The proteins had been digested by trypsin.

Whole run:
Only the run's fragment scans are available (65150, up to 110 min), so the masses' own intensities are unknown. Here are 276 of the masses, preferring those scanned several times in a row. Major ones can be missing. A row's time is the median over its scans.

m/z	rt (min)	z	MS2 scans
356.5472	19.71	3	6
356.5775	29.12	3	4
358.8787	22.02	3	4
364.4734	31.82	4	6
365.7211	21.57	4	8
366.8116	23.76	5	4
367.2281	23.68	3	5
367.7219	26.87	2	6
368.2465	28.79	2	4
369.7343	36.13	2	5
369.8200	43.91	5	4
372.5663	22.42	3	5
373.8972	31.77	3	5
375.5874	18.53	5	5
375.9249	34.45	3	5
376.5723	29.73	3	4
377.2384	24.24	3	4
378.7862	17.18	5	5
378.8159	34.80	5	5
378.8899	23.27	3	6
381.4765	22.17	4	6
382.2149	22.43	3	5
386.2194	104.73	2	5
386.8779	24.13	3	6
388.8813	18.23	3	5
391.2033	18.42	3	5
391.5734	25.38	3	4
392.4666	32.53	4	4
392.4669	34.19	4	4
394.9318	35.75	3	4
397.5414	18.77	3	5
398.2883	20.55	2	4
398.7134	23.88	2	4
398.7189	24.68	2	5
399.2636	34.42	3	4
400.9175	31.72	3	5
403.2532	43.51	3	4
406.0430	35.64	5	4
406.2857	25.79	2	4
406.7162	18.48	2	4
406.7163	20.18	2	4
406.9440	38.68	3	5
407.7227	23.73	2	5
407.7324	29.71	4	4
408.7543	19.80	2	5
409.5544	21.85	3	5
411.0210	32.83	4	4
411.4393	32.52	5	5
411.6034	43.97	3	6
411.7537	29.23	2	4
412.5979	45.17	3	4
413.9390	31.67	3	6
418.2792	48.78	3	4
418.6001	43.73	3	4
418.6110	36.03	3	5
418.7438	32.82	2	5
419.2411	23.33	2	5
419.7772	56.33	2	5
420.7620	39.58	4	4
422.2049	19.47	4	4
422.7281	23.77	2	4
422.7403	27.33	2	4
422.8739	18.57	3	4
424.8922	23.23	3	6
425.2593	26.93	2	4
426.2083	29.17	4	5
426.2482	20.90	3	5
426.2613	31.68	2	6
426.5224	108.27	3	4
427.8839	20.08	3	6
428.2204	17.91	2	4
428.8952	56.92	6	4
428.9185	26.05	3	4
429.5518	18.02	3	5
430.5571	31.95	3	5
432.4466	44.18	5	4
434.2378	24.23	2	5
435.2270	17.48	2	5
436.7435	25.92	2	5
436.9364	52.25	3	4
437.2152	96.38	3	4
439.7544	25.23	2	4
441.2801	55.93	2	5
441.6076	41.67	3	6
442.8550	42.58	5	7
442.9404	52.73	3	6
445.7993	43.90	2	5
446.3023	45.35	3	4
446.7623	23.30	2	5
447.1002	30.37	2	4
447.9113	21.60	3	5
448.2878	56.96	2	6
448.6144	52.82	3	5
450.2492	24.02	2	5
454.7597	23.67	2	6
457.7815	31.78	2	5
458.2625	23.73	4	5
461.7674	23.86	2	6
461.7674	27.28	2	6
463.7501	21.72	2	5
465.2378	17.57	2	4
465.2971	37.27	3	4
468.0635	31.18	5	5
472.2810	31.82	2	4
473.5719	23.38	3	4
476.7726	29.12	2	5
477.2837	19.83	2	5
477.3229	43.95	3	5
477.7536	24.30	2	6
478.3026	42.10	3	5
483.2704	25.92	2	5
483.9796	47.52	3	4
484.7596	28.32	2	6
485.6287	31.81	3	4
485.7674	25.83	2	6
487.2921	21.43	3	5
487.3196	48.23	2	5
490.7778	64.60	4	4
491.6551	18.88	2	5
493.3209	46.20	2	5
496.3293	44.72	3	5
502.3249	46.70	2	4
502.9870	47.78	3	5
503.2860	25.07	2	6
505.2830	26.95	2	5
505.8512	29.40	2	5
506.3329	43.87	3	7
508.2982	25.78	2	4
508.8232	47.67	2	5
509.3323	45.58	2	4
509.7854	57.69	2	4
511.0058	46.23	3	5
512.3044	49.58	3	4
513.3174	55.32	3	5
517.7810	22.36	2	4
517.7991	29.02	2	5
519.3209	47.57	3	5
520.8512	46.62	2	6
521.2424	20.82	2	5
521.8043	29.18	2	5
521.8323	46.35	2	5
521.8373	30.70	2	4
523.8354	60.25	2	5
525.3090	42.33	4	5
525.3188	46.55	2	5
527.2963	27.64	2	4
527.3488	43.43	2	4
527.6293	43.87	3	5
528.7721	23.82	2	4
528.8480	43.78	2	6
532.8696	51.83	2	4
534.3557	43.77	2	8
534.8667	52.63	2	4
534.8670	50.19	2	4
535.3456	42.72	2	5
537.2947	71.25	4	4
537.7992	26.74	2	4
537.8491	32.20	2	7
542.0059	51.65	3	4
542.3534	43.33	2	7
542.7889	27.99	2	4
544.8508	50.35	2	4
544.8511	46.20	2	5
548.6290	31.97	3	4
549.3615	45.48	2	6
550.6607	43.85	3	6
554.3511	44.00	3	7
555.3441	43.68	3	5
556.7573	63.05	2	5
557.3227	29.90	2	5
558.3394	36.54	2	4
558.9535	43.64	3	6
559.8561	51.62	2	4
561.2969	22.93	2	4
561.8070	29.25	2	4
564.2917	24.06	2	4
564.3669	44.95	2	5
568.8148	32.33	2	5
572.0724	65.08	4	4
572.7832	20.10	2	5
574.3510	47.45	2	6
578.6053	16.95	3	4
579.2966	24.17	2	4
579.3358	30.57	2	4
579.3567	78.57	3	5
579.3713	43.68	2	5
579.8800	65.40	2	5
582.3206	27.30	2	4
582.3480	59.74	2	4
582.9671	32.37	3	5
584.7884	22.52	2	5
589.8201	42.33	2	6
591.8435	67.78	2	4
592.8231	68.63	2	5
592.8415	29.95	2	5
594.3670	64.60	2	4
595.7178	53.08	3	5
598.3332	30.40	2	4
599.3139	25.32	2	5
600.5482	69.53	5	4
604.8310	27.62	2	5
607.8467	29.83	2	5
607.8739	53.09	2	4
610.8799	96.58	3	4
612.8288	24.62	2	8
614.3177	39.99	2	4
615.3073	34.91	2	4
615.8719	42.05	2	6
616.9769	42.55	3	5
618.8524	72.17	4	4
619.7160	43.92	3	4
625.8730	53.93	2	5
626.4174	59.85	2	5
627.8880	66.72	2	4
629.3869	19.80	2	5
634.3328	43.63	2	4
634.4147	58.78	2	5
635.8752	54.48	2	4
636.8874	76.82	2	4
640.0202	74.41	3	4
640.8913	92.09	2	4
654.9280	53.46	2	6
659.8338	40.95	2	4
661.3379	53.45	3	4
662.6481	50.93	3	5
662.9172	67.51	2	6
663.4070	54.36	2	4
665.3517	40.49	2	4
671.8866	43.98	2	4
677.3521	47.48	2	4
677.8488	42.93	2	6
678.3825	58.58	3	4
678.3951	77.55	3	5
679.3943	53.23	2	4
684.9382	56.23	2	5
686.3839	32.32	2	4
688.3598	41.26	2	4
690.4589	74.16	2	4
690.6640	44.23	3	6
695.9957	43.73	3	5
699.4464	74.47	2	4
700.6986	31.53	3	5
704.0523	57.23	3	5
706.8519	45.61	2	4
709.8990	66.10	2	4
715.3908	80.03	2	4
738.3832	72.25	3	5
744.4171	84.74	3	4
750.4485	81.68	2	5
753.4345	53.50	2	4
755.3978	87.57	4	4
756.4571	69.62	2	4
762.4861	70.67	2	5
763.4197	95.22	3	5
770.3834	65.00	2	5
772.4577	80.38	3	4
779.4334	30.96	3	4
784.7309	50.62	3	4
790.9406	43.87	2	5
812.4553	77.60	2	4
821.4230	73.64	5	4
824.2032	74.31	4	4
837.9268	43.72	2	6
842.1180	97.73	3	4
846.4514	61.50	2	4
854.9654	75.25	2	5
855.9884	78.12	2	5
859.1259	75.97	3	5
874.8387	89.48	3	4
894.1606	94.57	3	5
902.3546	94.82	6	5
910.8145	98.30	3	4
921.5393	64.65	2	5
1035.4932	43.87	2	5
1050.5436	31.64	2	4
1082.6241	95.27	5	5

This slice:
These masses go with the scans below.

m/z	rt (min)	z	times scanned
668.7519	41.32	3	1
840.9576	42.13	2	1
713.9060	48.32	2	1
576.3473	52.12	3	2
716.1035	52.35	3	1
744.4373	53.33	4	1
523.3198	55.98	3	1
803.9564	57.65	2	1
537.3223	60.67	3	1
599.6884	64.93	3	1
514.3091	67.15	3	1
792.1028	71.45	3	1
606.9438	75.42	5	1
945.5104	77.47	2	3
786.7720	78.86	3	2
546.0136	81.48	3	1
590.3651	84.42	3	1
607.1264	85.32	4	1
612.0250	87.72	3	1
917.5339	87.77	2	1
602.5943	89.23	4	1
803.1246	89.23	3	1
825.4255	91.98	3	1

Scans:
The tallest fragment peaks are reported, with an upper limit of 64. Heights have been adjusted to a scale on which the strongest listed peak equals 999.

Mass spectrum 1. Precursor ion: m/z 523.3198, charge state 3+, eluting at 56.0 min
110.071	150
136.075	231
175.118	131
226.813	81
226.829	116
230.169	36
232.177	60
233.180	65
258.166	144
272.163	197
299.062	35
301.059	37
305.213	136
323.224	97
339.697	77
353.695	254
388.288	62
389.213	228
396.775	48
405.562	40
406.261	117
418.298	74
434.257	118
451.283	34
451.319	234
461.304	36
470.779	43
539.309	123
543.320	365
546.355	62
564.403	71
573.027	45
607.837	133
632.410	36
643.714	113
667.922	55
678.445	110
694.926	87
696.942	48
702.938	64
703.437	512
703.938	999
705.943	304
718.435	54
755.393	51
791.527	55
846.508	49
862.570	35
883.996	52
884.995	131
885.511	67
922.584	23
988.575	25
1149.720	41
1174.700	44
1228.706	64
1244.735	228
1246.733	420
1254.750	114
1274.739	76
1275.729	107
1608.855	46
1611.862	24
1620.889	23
Candidate: [TMTpro]-THYAINLK[TMTpro] [0.99]
Ions assigned: 110.071 (imm. H), 136.075 (imm. Y), 272.163 (b2^2), 305.213 (cleaved tag), 353.695 (b3^2), 389.213 (b4^2), 406.261 (b1), 451.319 (y1), 543.320 (b2), 564.403 (y2), 678.445 (y3), 791.527 (y4), 862.570 (y5)

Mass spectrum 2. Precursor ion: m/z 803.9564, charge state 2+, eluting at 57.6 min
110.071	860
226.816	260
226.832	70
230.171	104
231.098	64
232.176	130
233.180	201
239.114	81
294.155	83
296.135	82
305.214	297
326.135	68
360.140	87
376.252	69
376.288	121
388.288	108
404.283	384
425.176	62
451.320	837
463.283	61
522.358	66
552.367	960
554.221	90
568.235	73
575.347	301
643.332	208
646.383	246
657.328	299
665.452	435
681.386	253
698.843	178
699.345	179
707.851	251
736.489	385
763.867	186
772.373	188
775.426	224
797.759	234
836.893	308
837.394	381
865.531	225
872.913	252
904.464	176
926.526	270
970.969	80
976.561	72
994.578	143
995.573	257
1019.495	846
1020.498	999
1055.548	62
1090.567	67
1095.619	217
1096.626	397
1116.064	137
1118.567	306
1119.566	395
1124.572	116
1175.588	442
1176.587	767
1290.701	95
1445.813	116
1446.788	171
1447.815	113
Candidate: [TMTpro]-ASFAPYNTK[TMTpro] [0.95]
Ions assigned: 305.214 (cleaved tag), 376.252 (b1), 451.320 (y1), 463.283 (b2), 552.367 (y2), 681.386 (b4), 926.526 (y5), 1055.548 (b7)

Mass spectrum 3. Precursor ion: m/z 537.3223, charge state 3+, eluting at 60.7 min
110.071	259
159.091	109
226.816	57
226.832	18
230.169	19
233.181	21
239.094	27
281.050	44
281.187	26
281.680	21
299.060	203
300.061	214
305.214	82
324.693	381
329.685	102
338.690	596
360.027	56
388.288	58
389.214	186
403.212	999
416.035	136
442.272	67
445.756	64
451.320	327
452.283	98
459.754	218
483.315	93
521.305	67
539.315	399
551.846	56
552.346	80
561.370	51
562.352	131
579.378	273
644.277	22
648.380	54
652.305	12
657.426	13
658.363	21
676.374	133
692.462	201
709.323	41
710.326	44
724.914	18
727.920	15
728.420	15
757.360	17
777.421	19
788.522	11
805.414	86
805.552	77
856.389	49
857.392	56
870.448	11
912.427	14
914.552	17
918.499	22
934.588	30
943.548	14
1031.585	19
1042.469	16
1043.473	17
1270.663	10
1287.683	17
Candidate: [TMTpro]-FSHELLQK[TMTpro] [0.99]
Ions assigned: 110.071 (imm. H), 281.680 (y2-17^2), 305.214 (cleaved tag), 329.685 (b3-18^2), 338.690 (b3^2), 403.212 (b4^2), 451.320 (y1), 452.283 (b1), 459.754 (b5^2), 521.305 (b2-18), 539.315 (b2), 561.370 (y2-18), 562.352 (y2-17), 579.378 (y2), 648.380 (a3), 658.363 (b3-18), 676.374 (b3), 692.462 (y3), 777.421 (a4), 788.522 (y4-17), 805.414 (b4), 805.552 (y4), 918.499 (b5), 934.588 (y5), 1031.585 (b6)

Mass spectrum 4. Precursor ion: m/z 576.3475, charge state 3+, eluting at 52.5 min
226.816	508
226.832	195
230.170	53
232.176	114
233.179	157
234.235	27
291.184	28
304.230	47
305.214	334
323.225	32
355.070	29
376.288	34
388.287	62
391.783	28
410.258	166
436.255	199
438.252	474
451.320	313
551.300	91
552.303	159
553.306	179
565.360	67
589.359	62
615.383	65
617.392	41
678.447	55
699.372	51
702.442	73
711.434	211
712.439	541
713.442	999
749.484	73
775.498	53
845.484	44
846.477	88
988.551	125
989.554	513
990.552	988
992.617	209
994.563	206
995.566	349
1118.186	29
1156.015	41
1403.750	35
Candidate: no reliable match

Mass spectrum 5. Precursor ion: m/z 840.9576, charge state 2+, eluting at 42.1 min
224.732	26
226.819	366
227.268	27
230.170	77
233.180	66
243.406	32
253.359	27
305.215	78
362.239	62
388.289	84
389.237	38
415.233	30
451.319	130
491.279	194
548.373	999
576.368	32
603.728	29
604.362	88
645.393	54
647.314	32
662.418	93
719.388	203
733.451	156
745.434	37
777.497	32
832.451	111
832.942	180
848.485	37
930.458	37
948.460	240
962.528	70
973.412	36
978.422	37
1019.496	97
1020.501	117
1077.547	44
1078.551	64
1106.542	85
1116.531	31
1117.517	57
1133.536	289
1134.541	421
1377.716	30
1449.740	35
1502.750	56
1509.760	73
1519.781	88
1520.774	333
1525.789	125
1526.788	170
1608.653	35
Candidate: [TMTpro]-GEIDNDANPK[TMTpro] [0.99]
Ions assigned: 305.215 (cleaved tag), 362.239 (b1), 451.319 (y1), 491.279 (b2), 548.373 (y2), 576.368 (a3), 604.362 (b3), 645.393 (y3-17), 662.418 (y3), 719.388 (b4), 733.451 (y4), 832.451 (p-17^2), 848.485 (y5), 930.458 (b6-18), 948.460 (b6), 962.528 (y6), 1019.496 (b7), 1020.501 (b7 iso1), 1077.547 (y7), 1133.536 (b8)

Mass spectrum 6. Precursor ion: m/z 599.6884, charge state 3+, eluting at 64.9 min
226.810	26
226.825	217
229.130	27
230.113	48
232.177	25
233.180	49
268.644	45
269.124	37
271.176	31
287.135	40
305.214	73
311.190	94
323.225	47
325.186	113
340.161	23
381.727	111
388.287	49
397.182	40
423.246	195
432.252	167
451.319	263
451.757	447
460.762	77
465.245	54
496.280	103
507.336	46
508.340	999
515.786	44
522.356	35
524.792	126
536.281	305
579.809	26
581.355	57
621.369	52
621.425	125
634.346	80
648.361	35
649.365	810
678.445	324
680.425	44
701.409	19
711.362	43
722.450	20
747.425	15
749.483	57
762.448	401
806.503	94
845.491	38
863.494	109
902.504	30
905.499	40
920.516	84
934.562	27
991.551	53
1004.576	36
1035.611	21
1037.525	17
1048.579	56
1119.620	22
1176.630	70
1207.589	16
Candidate: [TMTpro]-C[Carbamidomethyl]AIITGAGAGIGK[TMTpro] [0.99]
Ions assigned: 230.113 (int TGA), 287.135 (int TGAG), 305.214 (cleaved tag), 451.319 (y1), 465.245 (b1), 508.340 (y2), 536.281 (b2), 621.369 (a3), 621.425 (y3), 649.365 (b3), 678.445 (y4), 749.483 (y5), 762.448 (b4), 806.503 (y6), 845.491 (b5-18), 863.494 (b5), 902.504 (b6-18), 920.516 (b6), 934.562 (y8), 991.551 (b7), 1035.611 (y9), 1048.579 (b8), 1119.620 (b9), 1176.630 (b10)

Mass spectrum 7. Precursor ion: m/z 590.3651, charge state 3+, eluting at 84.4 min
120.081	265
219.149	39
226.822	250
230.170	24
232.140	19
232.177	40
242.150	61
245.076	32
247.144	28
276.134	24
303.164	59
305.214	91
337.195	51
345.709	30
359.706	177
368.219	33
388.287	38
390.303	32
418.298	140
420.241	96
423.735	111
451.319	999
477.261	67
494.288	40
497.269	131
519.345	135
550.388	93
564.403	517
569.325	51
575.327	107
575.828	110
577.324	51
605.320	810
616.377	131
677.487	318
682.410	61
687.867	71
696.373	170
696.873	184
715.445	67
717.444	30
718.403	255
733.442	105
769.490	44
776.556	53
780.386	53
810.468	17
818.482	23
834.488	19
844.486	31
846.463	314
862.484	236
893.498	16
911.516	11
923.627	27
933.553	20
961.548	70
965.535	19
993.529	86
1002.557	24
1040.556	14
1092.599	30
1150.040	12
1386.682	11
Candidate: [TMTpro]-DGQIQFVLLK[TMTpro] [0.99]
Ions assigned: 120.081 (imm. F), 219.149 (int FV-28), 242.150 (int QI), 247.144 (int FV), 276.134 (int QF), 305.214 (cleaved tag), 420.241 (b1), 451.319 (y1), 477.261 (b2), 564.403 (y2), 577.324 (a3), 605.320 (b3), 677.487 (y3), 718.403 (b4), 776.556 (y4), 846.463 (b5), 923.627 (y5), 965.535 (a6), 993.529 (b6), 1092.599 (b7)

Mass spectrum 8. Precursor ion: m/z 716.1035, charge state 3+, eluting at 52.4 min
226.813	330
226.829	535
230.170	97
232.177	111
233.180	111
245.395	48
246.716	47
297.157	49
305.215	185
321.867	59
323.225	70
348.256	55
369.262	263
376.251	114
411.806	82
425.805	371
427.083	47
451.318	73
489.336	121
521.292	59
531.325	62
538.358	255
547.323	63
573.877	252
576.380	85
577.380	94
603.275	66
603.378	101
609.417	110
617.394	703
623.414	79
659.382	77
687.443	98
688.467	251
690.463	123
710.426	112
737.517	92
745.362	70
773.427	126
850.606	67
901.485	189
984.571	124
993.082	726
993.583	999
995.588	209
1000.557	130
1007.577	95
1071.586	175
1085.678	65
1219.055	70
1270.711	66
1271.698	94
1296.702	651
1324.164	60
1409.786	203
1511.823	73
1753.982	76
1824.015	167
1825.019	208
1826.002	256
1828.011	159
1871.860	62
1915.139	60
Candidate: [TMTpro]-K[TMTpro]LPQAVQNQGVTVR [0.99]
Ions assigned: 297.157 (int PQA), 305.215 (cleaved tag), 369.262 (b1^2), 425.805 (b2^2), 531.325 (y5), 538.358 (b4^2), 573.877 (b5^2), 623.414 (b6^2), 659.382 (y6), 687.443 (b7^2), 710.426 (p-17^3), 737.517 (b1), 773.427 (y7), 850.606 (b2), 901.485 (y8), 1000.557 (y9), 1071.586 (y10), 1296.702 (y12), 1409.786 (y13)

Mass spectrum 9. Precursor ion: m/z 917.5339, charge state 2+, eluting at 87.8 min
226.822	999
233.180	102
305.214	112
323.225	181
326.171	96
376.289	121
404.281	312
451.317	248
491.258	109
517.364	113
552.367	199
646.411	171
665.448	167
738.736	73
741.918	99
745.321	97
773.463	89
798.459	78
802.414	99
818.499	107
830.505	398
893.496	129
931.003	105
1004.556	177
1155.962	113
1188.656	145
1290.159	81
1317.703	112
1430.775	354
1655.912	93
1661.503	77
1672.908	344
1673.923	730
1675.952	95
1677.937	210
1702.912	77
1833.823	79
Candidate: [TMTpro]-VLESGVDILIGTTGR [0.90]
Ions assigned: 305.214 (cleaved tag), 376.289 (a1), 404.281 (b1), 491.258 (y5), 517.364 (b2), 646.411 (b3), 830.505 (y8), 1004.556 (b7), 1188.656 (y12), 1317.703 (y13), 1430.775 (y14)

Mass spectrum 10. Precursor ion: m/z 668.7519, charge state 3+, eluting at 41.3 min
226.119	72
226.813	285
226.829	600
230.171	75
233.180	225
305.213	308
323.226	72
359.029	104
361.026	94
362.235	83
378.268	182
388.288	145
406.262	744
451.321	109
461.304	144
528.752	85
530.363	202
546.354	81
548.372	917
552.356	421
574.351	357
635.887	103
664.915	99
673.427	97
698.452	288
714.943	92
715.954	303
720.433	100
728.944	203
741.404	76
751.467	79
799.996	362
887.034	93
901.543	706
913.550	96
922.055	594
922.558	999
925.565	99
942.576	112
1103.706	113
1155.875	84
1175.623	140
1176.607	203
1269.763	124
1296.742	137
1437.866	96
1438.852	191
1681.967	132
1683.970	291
Candidate: [TMTpro]-TPAPK[TMTpro]PQQPK[TMTpro] [0.99]
Ions assigned: 226.119 (int PQ), 305.213 (cleaved tag), 378.268 (a1), 406.262 (b1), 451.321 (y1), 530.363 (y2-18), 546.354 (a3), 548.372 (y2), 552.356 (b5^2), 574.351 (b3), 664.915 (b7^2), 698.452 (int PAPK[TMTpro]), 715.954 (y7^2), 720.433 (b8-17^2), 728.944 (b8^2), 751.467 (y8^2), 799.996 (y9^2), 901.543 (y5), 1103.706 (b5), 1438.852 (b8-18)

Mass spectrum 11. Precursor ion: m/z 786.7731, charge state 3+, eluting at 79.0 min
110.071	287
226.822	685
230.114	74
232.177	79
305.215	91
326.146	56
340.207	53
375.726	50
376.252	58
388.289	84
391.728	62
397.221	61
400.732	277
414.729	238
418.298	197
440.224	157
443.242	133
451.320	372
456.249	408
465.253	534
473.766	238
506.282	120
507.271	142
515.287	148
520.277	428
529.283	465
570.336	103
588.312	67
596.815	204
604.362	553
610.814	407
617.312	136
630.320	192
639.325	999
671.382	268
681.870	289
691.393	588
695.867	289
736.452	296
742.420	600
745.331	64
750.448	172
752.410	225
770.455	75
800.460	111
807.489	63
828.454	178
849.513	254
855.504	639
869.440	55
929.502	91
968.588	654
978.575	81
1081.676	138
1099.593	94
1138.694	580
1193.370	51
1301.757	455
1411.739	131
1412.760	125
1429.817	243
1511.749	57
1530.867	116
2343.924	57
Candidate: [TMTpro]-LADSHTQYGILLATLPQGR [0.99]
Ions assigned: 110.071 (imm. H), 230.114 (int TQ), 305.215 (cleaved tag), 326.146 (int SHT), 414.729 (b5^2), 418.298 (b1), 440.224 (y4-17), 456.249 (b6-18^2), 465.253 (b6^2), 520.277 (b7-18^2), 529.283 (b7^2), 570.336 (y5), 604.362 (b3), 610.814 (b8^2), 630.320 (b9-18^2), 639.325 (b9^2), 671.382 (y6), 691.393 (b4), 695.867 (b10^2), 742.420 (y7), 752.410 (b11^2), 800.460 (a5), 828.454 (b5), 855.504 (y8), 929.502 (b6), 968.588 (y9), 1081.676 (y10), 1138.694 (y11), 1301.757 (y12), 1429.817 (y13), 1530.867 (y14)
Probable second peptide in the scan: [TMTpro]-VFQAVQNTDLMAPSTK[TMTpro] (3+, m/z 786.77): 451.320 (y1), 736.452 (y4), 750.448 (b4), 807.489 (y5), 849.513 (b5)

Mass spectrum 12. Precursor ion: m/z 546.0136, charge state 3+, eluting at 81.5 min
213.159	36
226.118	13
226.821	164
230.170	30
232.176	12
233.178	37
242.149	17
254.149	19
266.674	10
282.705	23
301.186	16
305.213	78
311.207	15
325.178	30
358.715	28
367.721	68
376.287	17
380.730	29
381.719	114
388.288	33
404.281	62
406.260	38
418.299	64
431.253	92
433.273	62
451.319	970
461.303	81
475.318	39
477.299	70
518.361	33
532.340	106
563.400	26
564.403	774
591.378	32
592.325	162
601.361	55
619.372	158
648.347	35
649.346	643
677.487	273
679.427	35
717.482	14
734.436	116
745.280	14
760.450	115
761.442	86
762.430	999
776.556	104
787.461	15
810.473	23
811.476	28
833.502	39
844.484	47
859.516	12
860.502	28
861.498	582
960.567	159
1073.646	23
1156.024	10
Candidate: [TMTpro]-QVLDVAAALK[TMTpro] [0.98]
Ions assigned: 242.149 (int VAA), 282.705 (y2^2), 305.213 (cleaved tag), 433.273 (b1), 451.319 (y1), 532.340 (b2), 564.403 (y2), 760.450 (b4), 859.516 (b5)
Probable second peptide in the scan: [TMTpro]-VAGSPAGITALQMDIK[TMTpro] (4+, m/z 545.82): 475.318 (b2), 619.372 (b4), 679.427 (y3), 787.461 (b6), 810.473 (y4), 844.484 (b7)

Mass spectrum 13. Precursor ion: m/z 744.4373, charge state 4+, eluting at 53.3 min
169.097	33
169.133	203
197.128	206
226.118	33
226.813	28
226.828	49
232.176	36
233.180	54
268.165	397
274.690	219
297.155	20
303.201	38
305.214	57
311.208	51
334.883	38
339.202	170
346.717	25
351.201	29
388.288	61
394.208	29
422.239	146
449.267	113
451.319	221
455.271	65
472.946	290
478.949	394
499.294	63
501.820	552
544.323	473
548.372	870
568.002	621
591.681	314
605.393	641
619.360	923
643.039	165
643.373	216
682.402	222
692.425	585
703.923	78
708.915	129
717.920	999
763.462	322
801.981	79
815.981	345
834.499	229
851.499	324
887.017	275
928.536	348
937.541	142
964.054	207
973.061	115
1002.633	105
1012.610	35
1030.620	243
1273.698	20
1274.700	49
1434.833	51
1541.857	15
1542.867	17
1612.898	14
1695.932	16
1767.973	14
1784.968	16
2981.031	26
Candidate: [TMTpro]-GHAK[TMTpro]PYTAPVAATAPVAASGPK[TMTpro] [0.99]
Ions assigned: 169.097 (int AP), 169.133 (int PV-28), 197.128 (int PV), 268.165 (int APV), 274.690 (y2^2), 303.201 (y3^2), 305.214 (cleaved tag), 334.883 (b4^3), 339.202 (int APVA), 346.717 (y4^2), 451.319 (y1), 455.271 (b7^3), 478.949 (b8^3), 499.294 (b2), 501.820 (b4^2), 544.323 (b10^3), 548.372 (y2), 568.002 (b11^3), 591.681 (b12^3), 605.393 (y3), 682.402 (b7^2), 692.425 (y4), 708.915 (b8-18^2), 717.920 (b8^2), 763.462 (y5), 815.981 (b10^2), 834.499 (y6), 851.499 (b11^2), 887.017 (b12^2), 928.536 (b13-18^2), 937.541 (b13^2), 964.054 (b14-18^2), 973.061 (b14^2), 1002.633 (b4), 1012.610 (y8-18), 1030.620 (y8), 1434.833 (b8)

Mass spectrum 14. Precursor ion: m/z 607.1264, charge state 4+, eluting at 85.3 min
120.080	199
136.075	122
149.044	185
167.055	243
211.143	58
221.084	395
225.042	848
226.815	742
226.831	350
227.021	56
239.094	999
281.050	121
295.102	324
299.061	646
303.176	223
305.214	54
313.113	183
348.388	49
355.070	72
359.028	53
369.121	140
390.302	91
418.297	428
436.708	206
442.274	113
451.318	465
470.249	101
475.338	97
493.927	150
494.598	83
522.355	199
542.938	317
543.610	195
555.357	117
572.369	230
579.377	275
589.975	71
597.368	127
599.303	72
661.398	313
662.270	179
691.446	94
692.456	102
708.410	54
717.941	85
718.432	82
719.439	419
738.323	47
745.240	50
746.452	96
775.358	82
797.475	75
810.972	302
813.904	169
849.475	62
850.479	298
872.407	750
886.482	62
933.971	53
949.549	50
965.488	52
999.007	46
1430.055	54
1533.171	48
Candidate: [TMTpro]-VK[TMTpro]IEDQIGEILGAK[TMTpro] [0.99]
Ions assigned: 305.214 (cleaved tag), 451.318 (y1), 475.338 (b3^2), 522.355 (y2), 579.377 (y3), 597.368 (b5^2), 661.398 (b6^2), 692.456 (y4), 717.941 (b7^2), 746.452 (b8^2), 810.972 (b9^2)
Probable second peptide in the scan: [TMTpro]-IPGFMVPLEDDQR (3+, m/z 607.66): 303.176 (y2), 572.369 (b3), 662.270 (y5), 719.439 (b4), 775.358 (y6), 850.479 (b5), 872.407 (y7), 949.549 (b6)

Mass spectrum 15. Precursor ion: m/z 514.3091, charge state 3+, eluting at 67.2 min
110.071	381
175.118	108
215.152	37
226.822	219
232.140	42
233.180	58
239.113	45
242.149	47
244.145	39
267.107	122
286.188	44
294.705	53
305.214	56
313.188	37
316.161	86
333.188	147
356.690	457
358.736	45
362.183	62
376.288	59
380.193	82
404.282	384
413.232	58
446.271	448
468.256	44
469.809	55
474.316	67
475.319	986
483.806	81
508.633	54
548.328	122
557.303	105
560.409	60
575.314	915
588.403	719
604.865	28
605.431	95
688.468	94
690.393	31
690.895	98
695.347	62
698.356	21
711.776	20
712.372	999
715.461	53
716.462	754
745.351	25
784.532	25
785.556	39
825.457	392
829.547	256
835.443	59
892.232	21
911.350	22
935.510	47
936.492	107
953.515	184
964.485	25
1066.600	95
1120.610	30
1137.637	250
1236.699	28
Candidate: [TMTpro]-VALQLHELTGR [0.50]; else [TMTpro]-VALQLHEITGR [0.50]
Leucine and isoleucine cannot be told apart here.
Ions assigned for the leading candidate: 110.071 (imm. H), 175.118 (y1), 232.140 (y2), 239.113 (int HE-28), 242.149 (int LQ), 267.107 (int HE), 305.214 (cleaved tag), 313.188 (int ALQ), 316.161 (y3-17), 333.188 (y3), 356.690 (y6^2), 362.183 (int LHE-18), 376.288 (a1), 380.193 (int LHE), 404.282 (b1), 413.232 (y7^2), 446.271 (y4), 468.256 (y8-18^2), 475.319 (b2), 483.806 (b6^2), 508.633 (p-17^3), 548.328 (b7^2), 557.303 (y5-18), 560.409 (a3), 575.314 (y5), 588.403 (b3), 604.865 (b8^2), 688.468 (a4), 695.347 (y6-17), 712.372 (y6), 716.462 (b4), 825.457 (y7), 829.547 (b5), 935.510 (y8-18), 936.492 (y8-17), 953.515 (y8), 1066.600 (y9), 1120.610 (y10-17), 1137.637 (y10)

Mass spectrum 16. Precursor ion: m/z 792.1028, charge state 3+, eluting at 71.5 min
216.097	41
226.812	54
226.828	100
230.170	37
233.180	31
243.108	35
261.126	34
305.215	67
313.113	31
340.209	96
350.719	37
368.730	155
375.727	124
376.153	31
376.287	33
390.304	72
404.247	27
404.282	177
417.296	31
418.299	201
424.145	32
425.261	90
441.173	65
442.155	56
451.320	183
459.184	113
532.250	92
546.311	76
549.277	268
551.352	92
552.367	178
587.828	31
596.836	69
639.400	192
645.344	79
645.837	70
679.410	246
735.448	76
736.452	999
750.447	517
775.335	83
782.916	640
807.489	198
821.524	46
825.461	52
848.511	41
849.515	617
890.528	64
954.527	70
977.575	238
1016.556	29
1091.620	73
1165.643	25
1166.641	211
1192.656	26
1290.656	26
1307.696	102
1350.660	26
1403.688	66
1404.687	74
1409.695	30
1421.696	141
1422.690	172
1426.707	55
Candidate: [TMTpro]-VFQAVQNTDLM[Oxidation]APSTK[TMTpro] [0.99]
Ions assigned: 216.097 (int NT), 243.108 (int QN), 261.126 (int LM[Oxidation]), 305.215 (cleaved tag), 368.730 (y4^2), 376.153 (int DLM[Oxidation]), 376.287 (a1), 404.247 (y5^2), 404.282 (b1), 451.320 (y1), 459.184 (int QNTD), 551.352 (b2), 552.367 (y2), 639.400 (y3), 679.410 (b3), 736.452 (y4), 750.447 (b4), 807.489 (y5), 821.524 (a5), 849.515 (b5), 890.528 (y6-64), 954.527 (y6), 977.575 (b6), 1091.620 (b7), 1192.656 (b8), 1290.656 (b9-17), 1307.696 (b9)

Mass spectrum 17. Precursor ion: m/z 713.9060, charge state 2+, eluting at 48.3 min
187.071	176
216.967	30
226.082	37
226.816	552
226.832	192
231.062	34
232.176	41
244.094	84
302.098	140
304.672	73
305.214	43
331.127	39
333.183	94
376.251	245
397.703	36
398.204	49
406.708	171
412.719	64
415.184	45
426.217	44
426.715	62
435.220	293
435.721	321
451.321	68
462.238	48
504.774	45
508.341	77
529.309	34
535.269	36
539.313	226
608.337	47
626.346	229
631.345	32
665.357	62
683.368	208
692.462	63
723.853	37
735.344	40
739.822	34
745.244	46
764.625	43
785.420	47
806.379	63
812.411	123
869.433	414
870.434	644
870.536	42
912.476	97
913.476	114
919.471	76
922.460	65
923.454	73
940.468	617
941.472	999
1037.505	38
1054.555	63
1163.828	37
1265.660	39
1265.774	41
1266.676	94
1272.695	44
Candidate: [TMTpro]-DDAEALGK[TMTpro] [0.90]
Ions assigned: 305.214 (cleaved tag), 451.321 (y1), 508.341 (y2), 535.269 (b2), 692.462 (y4), 735.344 (b4), 806.379 (b5), 919.471 (b6)

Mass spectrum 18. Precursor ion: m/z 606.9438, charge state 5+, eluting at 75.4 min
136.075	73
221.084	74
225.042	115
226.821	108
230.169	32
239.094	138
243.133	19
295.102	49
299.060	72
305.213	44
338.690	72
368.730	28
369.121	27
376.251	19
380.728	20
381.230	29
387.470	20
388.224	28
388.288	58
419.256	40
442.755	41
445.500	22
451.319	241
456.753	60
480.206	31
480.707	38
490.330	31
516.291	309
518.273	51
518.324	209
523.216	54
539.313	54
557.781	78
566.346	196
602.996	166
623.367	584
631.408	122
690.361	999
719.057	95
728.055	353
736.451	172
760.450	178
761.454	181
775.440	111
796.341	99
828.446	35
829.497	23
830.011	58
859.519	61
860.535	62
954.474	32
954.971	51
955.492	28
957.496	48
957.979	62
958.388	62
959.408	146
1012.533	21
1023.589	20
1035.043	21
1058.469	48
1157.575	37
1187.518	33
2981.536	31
Candidate: [TMTpro]-AYHVHSDK[TMTpro]PYFDLIIGDK[TMTpro] [0.99]
Ions assigned: 136.075 (imm. Y), 305.213 (cleaved tag), 338.690 (b3^2), 368.730 (y4^2), 376.251 (b1), 388.224 (b4^2), 451.319 (y1), 456.753 (b5^2), 516.291 (b8^3), 523.216 (int PYFD), 539.313 (b2), 557.781 (b7^2), 566.346 (y2), 602.996 (b10^3), 623.367 (y3), 690.361 (b12^3), 728.055 (b13^3), 736.451 (y4), 775.440 (b4), 1035.043 (b12^2)
Probable second peptide in the scan: [TMTpro]-GGVLEVYMGHYMR (3+, m/z 605.98): 419.256 (b2), 518.324 (b3), 631.408 (b4), 760.450 (b5), 859.519 (b6)

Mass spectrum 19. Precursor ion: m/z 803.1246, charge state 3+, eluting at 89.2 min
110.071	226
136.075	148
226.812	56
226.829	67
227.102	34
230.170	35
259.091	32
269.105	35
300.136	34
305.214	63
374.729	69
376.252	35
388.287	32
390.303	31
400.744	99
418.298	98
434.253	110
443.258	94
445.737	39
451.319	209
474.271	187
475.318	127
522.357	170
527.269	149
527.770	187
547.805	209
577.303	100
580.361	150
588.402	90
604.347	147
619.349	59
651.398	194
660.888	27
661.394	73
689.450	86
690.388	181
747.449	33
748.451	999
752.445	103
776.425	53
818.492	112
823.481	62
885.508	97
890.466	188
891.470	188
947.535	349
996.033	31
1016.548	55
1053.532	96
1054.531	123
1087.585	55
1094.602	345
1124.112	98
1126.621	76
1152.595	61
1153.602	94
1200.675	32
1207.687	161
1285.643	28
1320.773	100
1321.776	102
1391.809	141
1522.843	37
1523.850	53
Candidate: [TMTpro]-LGLTEEFILAMHPEAK[TMTpro] [0.99]
Ions assigned: 110.071 (imm. H), 227.102 (int PE), 259.091 (int EE), 269.105 (int MH), 305.214 (cleaved tag), 374.729 (y4^2), 390.303 (a1), 418.298 (b1), 434.253 (y5-18^2), 443.258 (y5^2), 451.319 (y1), 475.318 (b2), 522.357 (y2), 588.402 (b3), 651.398 (y3), 689.450 (b4), 748.451 (y4), 818.492 (b5), 885.508 (y5), 947.535 (b6), 1016.548 (y6), 1087.585 (y7), 1094.602 (b7), 1200.675 (y8), 1207.687 (b8), 1320.773 (b9), 1321.776 (b9 iso1), 1391.809 (b10), 1522.843 (b11), 1523.850 (b11 iso1)

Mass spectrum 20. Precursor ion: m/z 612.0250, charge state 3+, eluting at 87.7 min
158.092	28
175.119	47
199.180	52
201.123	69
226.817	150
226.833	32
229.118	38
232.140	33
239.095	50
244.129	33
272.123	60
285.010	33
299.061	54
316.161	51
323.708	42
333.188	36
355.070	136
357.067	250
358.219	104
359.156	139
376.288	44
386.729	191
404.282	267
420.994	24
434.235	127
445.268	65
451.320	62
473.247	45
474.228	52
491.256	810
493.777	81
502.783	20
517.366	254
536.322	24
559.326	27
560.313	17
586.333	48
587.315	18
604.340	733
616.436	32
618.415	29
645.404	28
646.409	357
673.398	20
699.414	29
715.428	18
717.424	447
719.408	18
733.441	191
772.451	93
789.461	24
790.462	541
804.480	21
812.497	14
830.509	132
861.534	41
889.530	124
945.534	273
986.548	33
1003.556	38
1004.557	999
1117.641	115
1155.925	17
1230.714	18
Same neutral mass as scan 9, in a different charge state and at about the same time. Shared peaks include scan 9's b1, b2, b3, b7, y5 and y8.
Candidate: [TMTpro]-VLESGVDILIGTTGR [0.99]
Ions assigned: 158.092 (y1-17), 175.119 (y1), 201.123 (int DI-28), 229.118 (int DI), 232.140 (y2), 244.129 (int SGV), 272.123 (int GVD), 316.161 (y3-17), 333.188 (y3), 359.156 (int SGVD), 376.288 (a1), 404.282 (b1), 434.235 (y4), 473.247 (y5-18), 474.228 (y5-17), 491.256 (y5), 517.366 (b2), 586.333 (y6-18), 587.315 (y6-17), 604.340 (y6), 618.415 (a3), 646.409 (b3), 699.414 (y7-18), 715.428 (b4-18), 717.424 (y7), 733.441 (b4), 772.451 (b5-18), 790.462 (b5), 812.497 (y8-18), 830.509 (y8), 861.534 (a6), 889.530 (b6), 945.534 (y9), 986.548 (b7-18), 1004.557 (b7), 1117.641 (b8), 1230.714 (b9)

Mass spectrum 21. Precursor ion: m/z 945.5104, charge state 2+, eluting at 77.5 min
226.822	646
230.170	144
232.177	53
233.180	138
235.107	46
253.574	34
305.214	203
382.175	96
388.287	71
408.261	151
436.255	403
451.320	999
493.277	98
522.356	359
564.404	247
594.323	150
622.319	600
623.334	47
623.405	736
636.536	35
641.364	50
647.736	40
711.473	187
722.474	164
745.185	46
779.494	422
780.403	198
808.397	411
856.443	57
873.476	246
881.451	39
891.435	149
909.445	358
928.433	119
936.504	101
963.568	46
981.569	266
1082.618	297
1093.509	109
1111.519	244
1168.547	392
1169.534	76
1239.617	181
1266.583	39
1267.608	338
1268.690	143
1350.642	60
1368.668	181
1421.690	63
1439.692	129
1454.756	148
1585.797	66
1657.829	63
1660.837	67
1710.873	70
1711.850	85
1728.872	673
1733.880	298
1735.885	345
Candidate: [TMTpro]-MGEWTW[Oxidation]GVTAK[TMTpro] [0.90]
Ions assigned: 305.214 (cleaved tag), 408.261 (a1), 436.255 (b1), 451.320 (y1), 493.277 (b2), 522.356 (y2), 594.323 (a3), 622.319 (b3), 623.405 (y3), 722.474 (y4), 779.494 (y5), 780.403 (a4), 808.397 (b4), 881.451 (a5), 891.435 (b5-18), 909.445 (b5), 936.504 (p-18^2), 981.569 (y6), 1082.618 (y7), 1093.509 (b6-18), 1111.519 (b6), 1168.547 (b7), 1239.617 (a8), 1267.608 (b8), 1268.690 (y8), 1350.642 (b9-18), 1368.668 (b9), 1421.690 (b10-18), 1439.692 (b10), 1454.756 (y10)

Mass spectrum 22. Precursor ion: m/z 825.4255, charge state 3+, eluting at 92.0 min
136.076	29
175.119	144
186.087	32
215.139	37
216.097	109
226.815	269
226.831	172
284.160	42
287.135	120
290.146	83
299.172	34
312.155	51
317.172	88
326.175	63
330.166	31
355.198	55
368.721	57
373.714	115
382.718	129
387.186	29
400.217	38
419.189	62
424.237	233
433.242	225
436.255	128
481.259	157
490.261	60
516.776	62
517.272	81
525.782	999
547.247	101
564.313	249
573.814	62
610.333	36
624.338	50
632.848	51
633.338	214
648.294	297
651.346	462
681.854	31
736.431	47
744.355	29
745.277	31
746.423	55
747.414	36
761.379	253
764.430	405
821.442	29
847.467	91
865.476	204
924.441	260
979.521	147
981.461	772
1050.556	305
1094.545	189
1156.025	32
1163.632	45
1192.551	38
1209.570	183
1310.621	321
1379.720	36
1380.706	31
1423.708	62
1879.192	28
Candidate: [TMTpro]-MQSITNALTDLGYLTQEDR selected as M+1 [0.99]
Ions assigned: 136.076 (imm. Y), 175.119 (y1), 186.087 (int NA), 215.139 (int IT), 216.097 (int QS), 287.135 (int TNA), 290.146 (y2), 299.172 (int NAL), 312.155 (int LTD-18), 330.166 (int LTD), 387.186 (int TDLG), 400.217 (int ITNA), 419.189 (y3), 436.255 (b1), 547.247 (y4), 564.313 (b2), 633.338 (b3-18), 648.294 (y5), 651.346 (b3), 736.431 (a4), 744.355 (y6-17), 746.423 (b4-18), 761.379 (y6), 764.430 (b4), 847.467 (b5-18), 865.476 (b5), 924.441 (y7), 979.521 (b6), 981.461 (y8), 1050.556 (b7), 1094.545 (y9), 1163.632 (b8), 1192.551 (y10-17), 1209.570 (y10), 1310.621 (y11), 1379.720 (b10), 1423.708 (y12)

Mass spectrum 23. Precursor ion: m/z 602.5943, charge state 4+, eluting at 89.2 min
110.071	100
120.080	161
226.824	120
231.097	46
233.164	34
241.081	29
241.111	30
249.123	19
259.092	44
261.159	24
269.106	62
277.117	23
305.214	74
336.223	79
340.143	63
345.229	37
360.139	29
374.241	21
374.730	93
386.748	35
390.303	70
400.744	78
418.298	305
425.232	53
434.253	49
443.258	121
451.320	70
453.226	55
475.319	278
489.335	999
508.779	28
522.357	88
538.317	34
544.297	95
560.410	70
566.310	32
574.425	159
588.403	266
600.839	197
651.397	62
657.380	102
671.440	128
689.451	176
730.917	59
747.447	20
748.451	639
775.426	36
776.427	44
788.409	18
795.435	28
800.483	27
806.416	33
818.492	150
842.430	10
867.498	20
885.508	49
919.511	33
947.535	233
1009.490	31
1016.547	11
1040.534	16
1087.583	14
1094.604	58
Same neutral mass as scan 19, at another charge and at about the same time. Shared peaks include scan 19's y2, y3, y4, y4^2, y5, y5^2, y6 and y7.
Candidate: [TMTpro]-LGLTEEFILAMHPEAK[TMTpro] [0.99]
Ions assigned: 110.071 (imm. H), 120.080 (imm. F), 231.097 (int TE), 233.164 (int FI-28), 241.081 (int EE-18), 241.111 (int MH-28), 249.123 (int EF-28), 259.092 (int EE), 261.159 (int FI), 269.106 (int MH), 277.117 (int EF), 305.214 (cleaved tag), 340.143 (int AMH), 360.139 (int TEE), 374.241 (int FIL), 374.730 (y4^2), 390.303 (a1), 418.298 (b1), 434.253 (y5-18^2), 443.258 (y5^2), 451.320 (y1), 453.226 (int LAMH), 475.319 (b2), 508.779 (y6^2), 522.357 (y2), 544.297 (y7^2), 560.410 (a3), 588.403 (b3), 600.839 (y8^2), 651.397 (y3), 657.380 (y9^2), 671.440 (b4-18), 689.451 (b4), 730.917 (y10^2), 748.451 (y4), 795.435 (y11^2), 800.483 (b5-18), 818.492 (b5), 867.498 (y5-18), 885.508 (y5), 947.535 (b6), 1016.547 (y6), 1087.583 (y7), 1094.604 (b7)

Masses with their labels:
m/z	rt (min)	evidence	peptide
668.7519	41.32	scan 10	[TMTpro]-TPAPK[TMTpro]PQQPK[TMTpro]
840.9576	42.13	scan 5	[TMTpro]-GEIDNDANPK[TMTpro]
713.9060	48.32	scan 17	[TMTpro]-DDAEALGK[TMTpro]
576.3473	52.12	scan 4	unassigned
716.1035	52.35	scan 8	[TMTpro]-K[TMTpro]LPQAVQNQGVTVR
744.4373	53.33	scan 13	[TMTpro]-GHAK[TMTpro]PYTAPVAATAPVAASGPK[TMTpro]
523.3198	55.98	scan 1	[TMTpro]-THYAINLK[TMTpro]
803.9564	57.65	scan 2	[TMTpro]-ASFAPYNTK[TMTpro]
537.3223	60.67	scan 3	[TMTpro]-FSHELLQK[TMTpro]
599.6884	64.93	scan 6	[TMTpro]-C[Carbamidomethyl]AIITGAGAGIGK[TMTpro]
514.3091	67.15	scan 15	[TMTpro]-VALQLHELTGR (I or L uncertain)
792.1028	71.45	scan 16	[TMTpro]-VFQAVQNTDLM[Oxidation]APSTK[TMTpro]
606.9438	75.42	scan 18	[TMTpro]-AYHVHSDK[TMTpro]PYFDLIIGDK[TMTpro]
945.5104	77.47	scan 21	[TMTpro]-MGEWTW[Oxidation]GVTAK[TMTpro]
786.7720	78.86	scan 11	[TMTpro]-LADSHTQYGILLATLPQGR
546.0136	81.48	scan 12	[TMTpro]-QVLDVAAALK[TMTpro]
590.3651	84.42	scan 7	[TMTpro]-DGQIQFVLLK[TMTpro]
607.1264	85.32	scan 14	[TMTpro]-VK[TMTpro]IEDQIGEILGAK[TMTpro]
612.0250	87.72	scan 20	[TMTpro]-VLESGVDILIGTTGR
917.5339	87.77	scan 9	[TMTpro]-VLESGVDILIGTTGR
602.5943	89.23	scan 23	[TMTpro]-LGLTEEFILAMHPEAK[TMTpro]
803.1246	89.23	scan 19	[TMTpro]-LGLTEEFILAMHPEAK[TMTpro]
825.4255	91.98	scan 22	[TMTpro]-MQSITNALTDLGYLTQEDR selected as M+1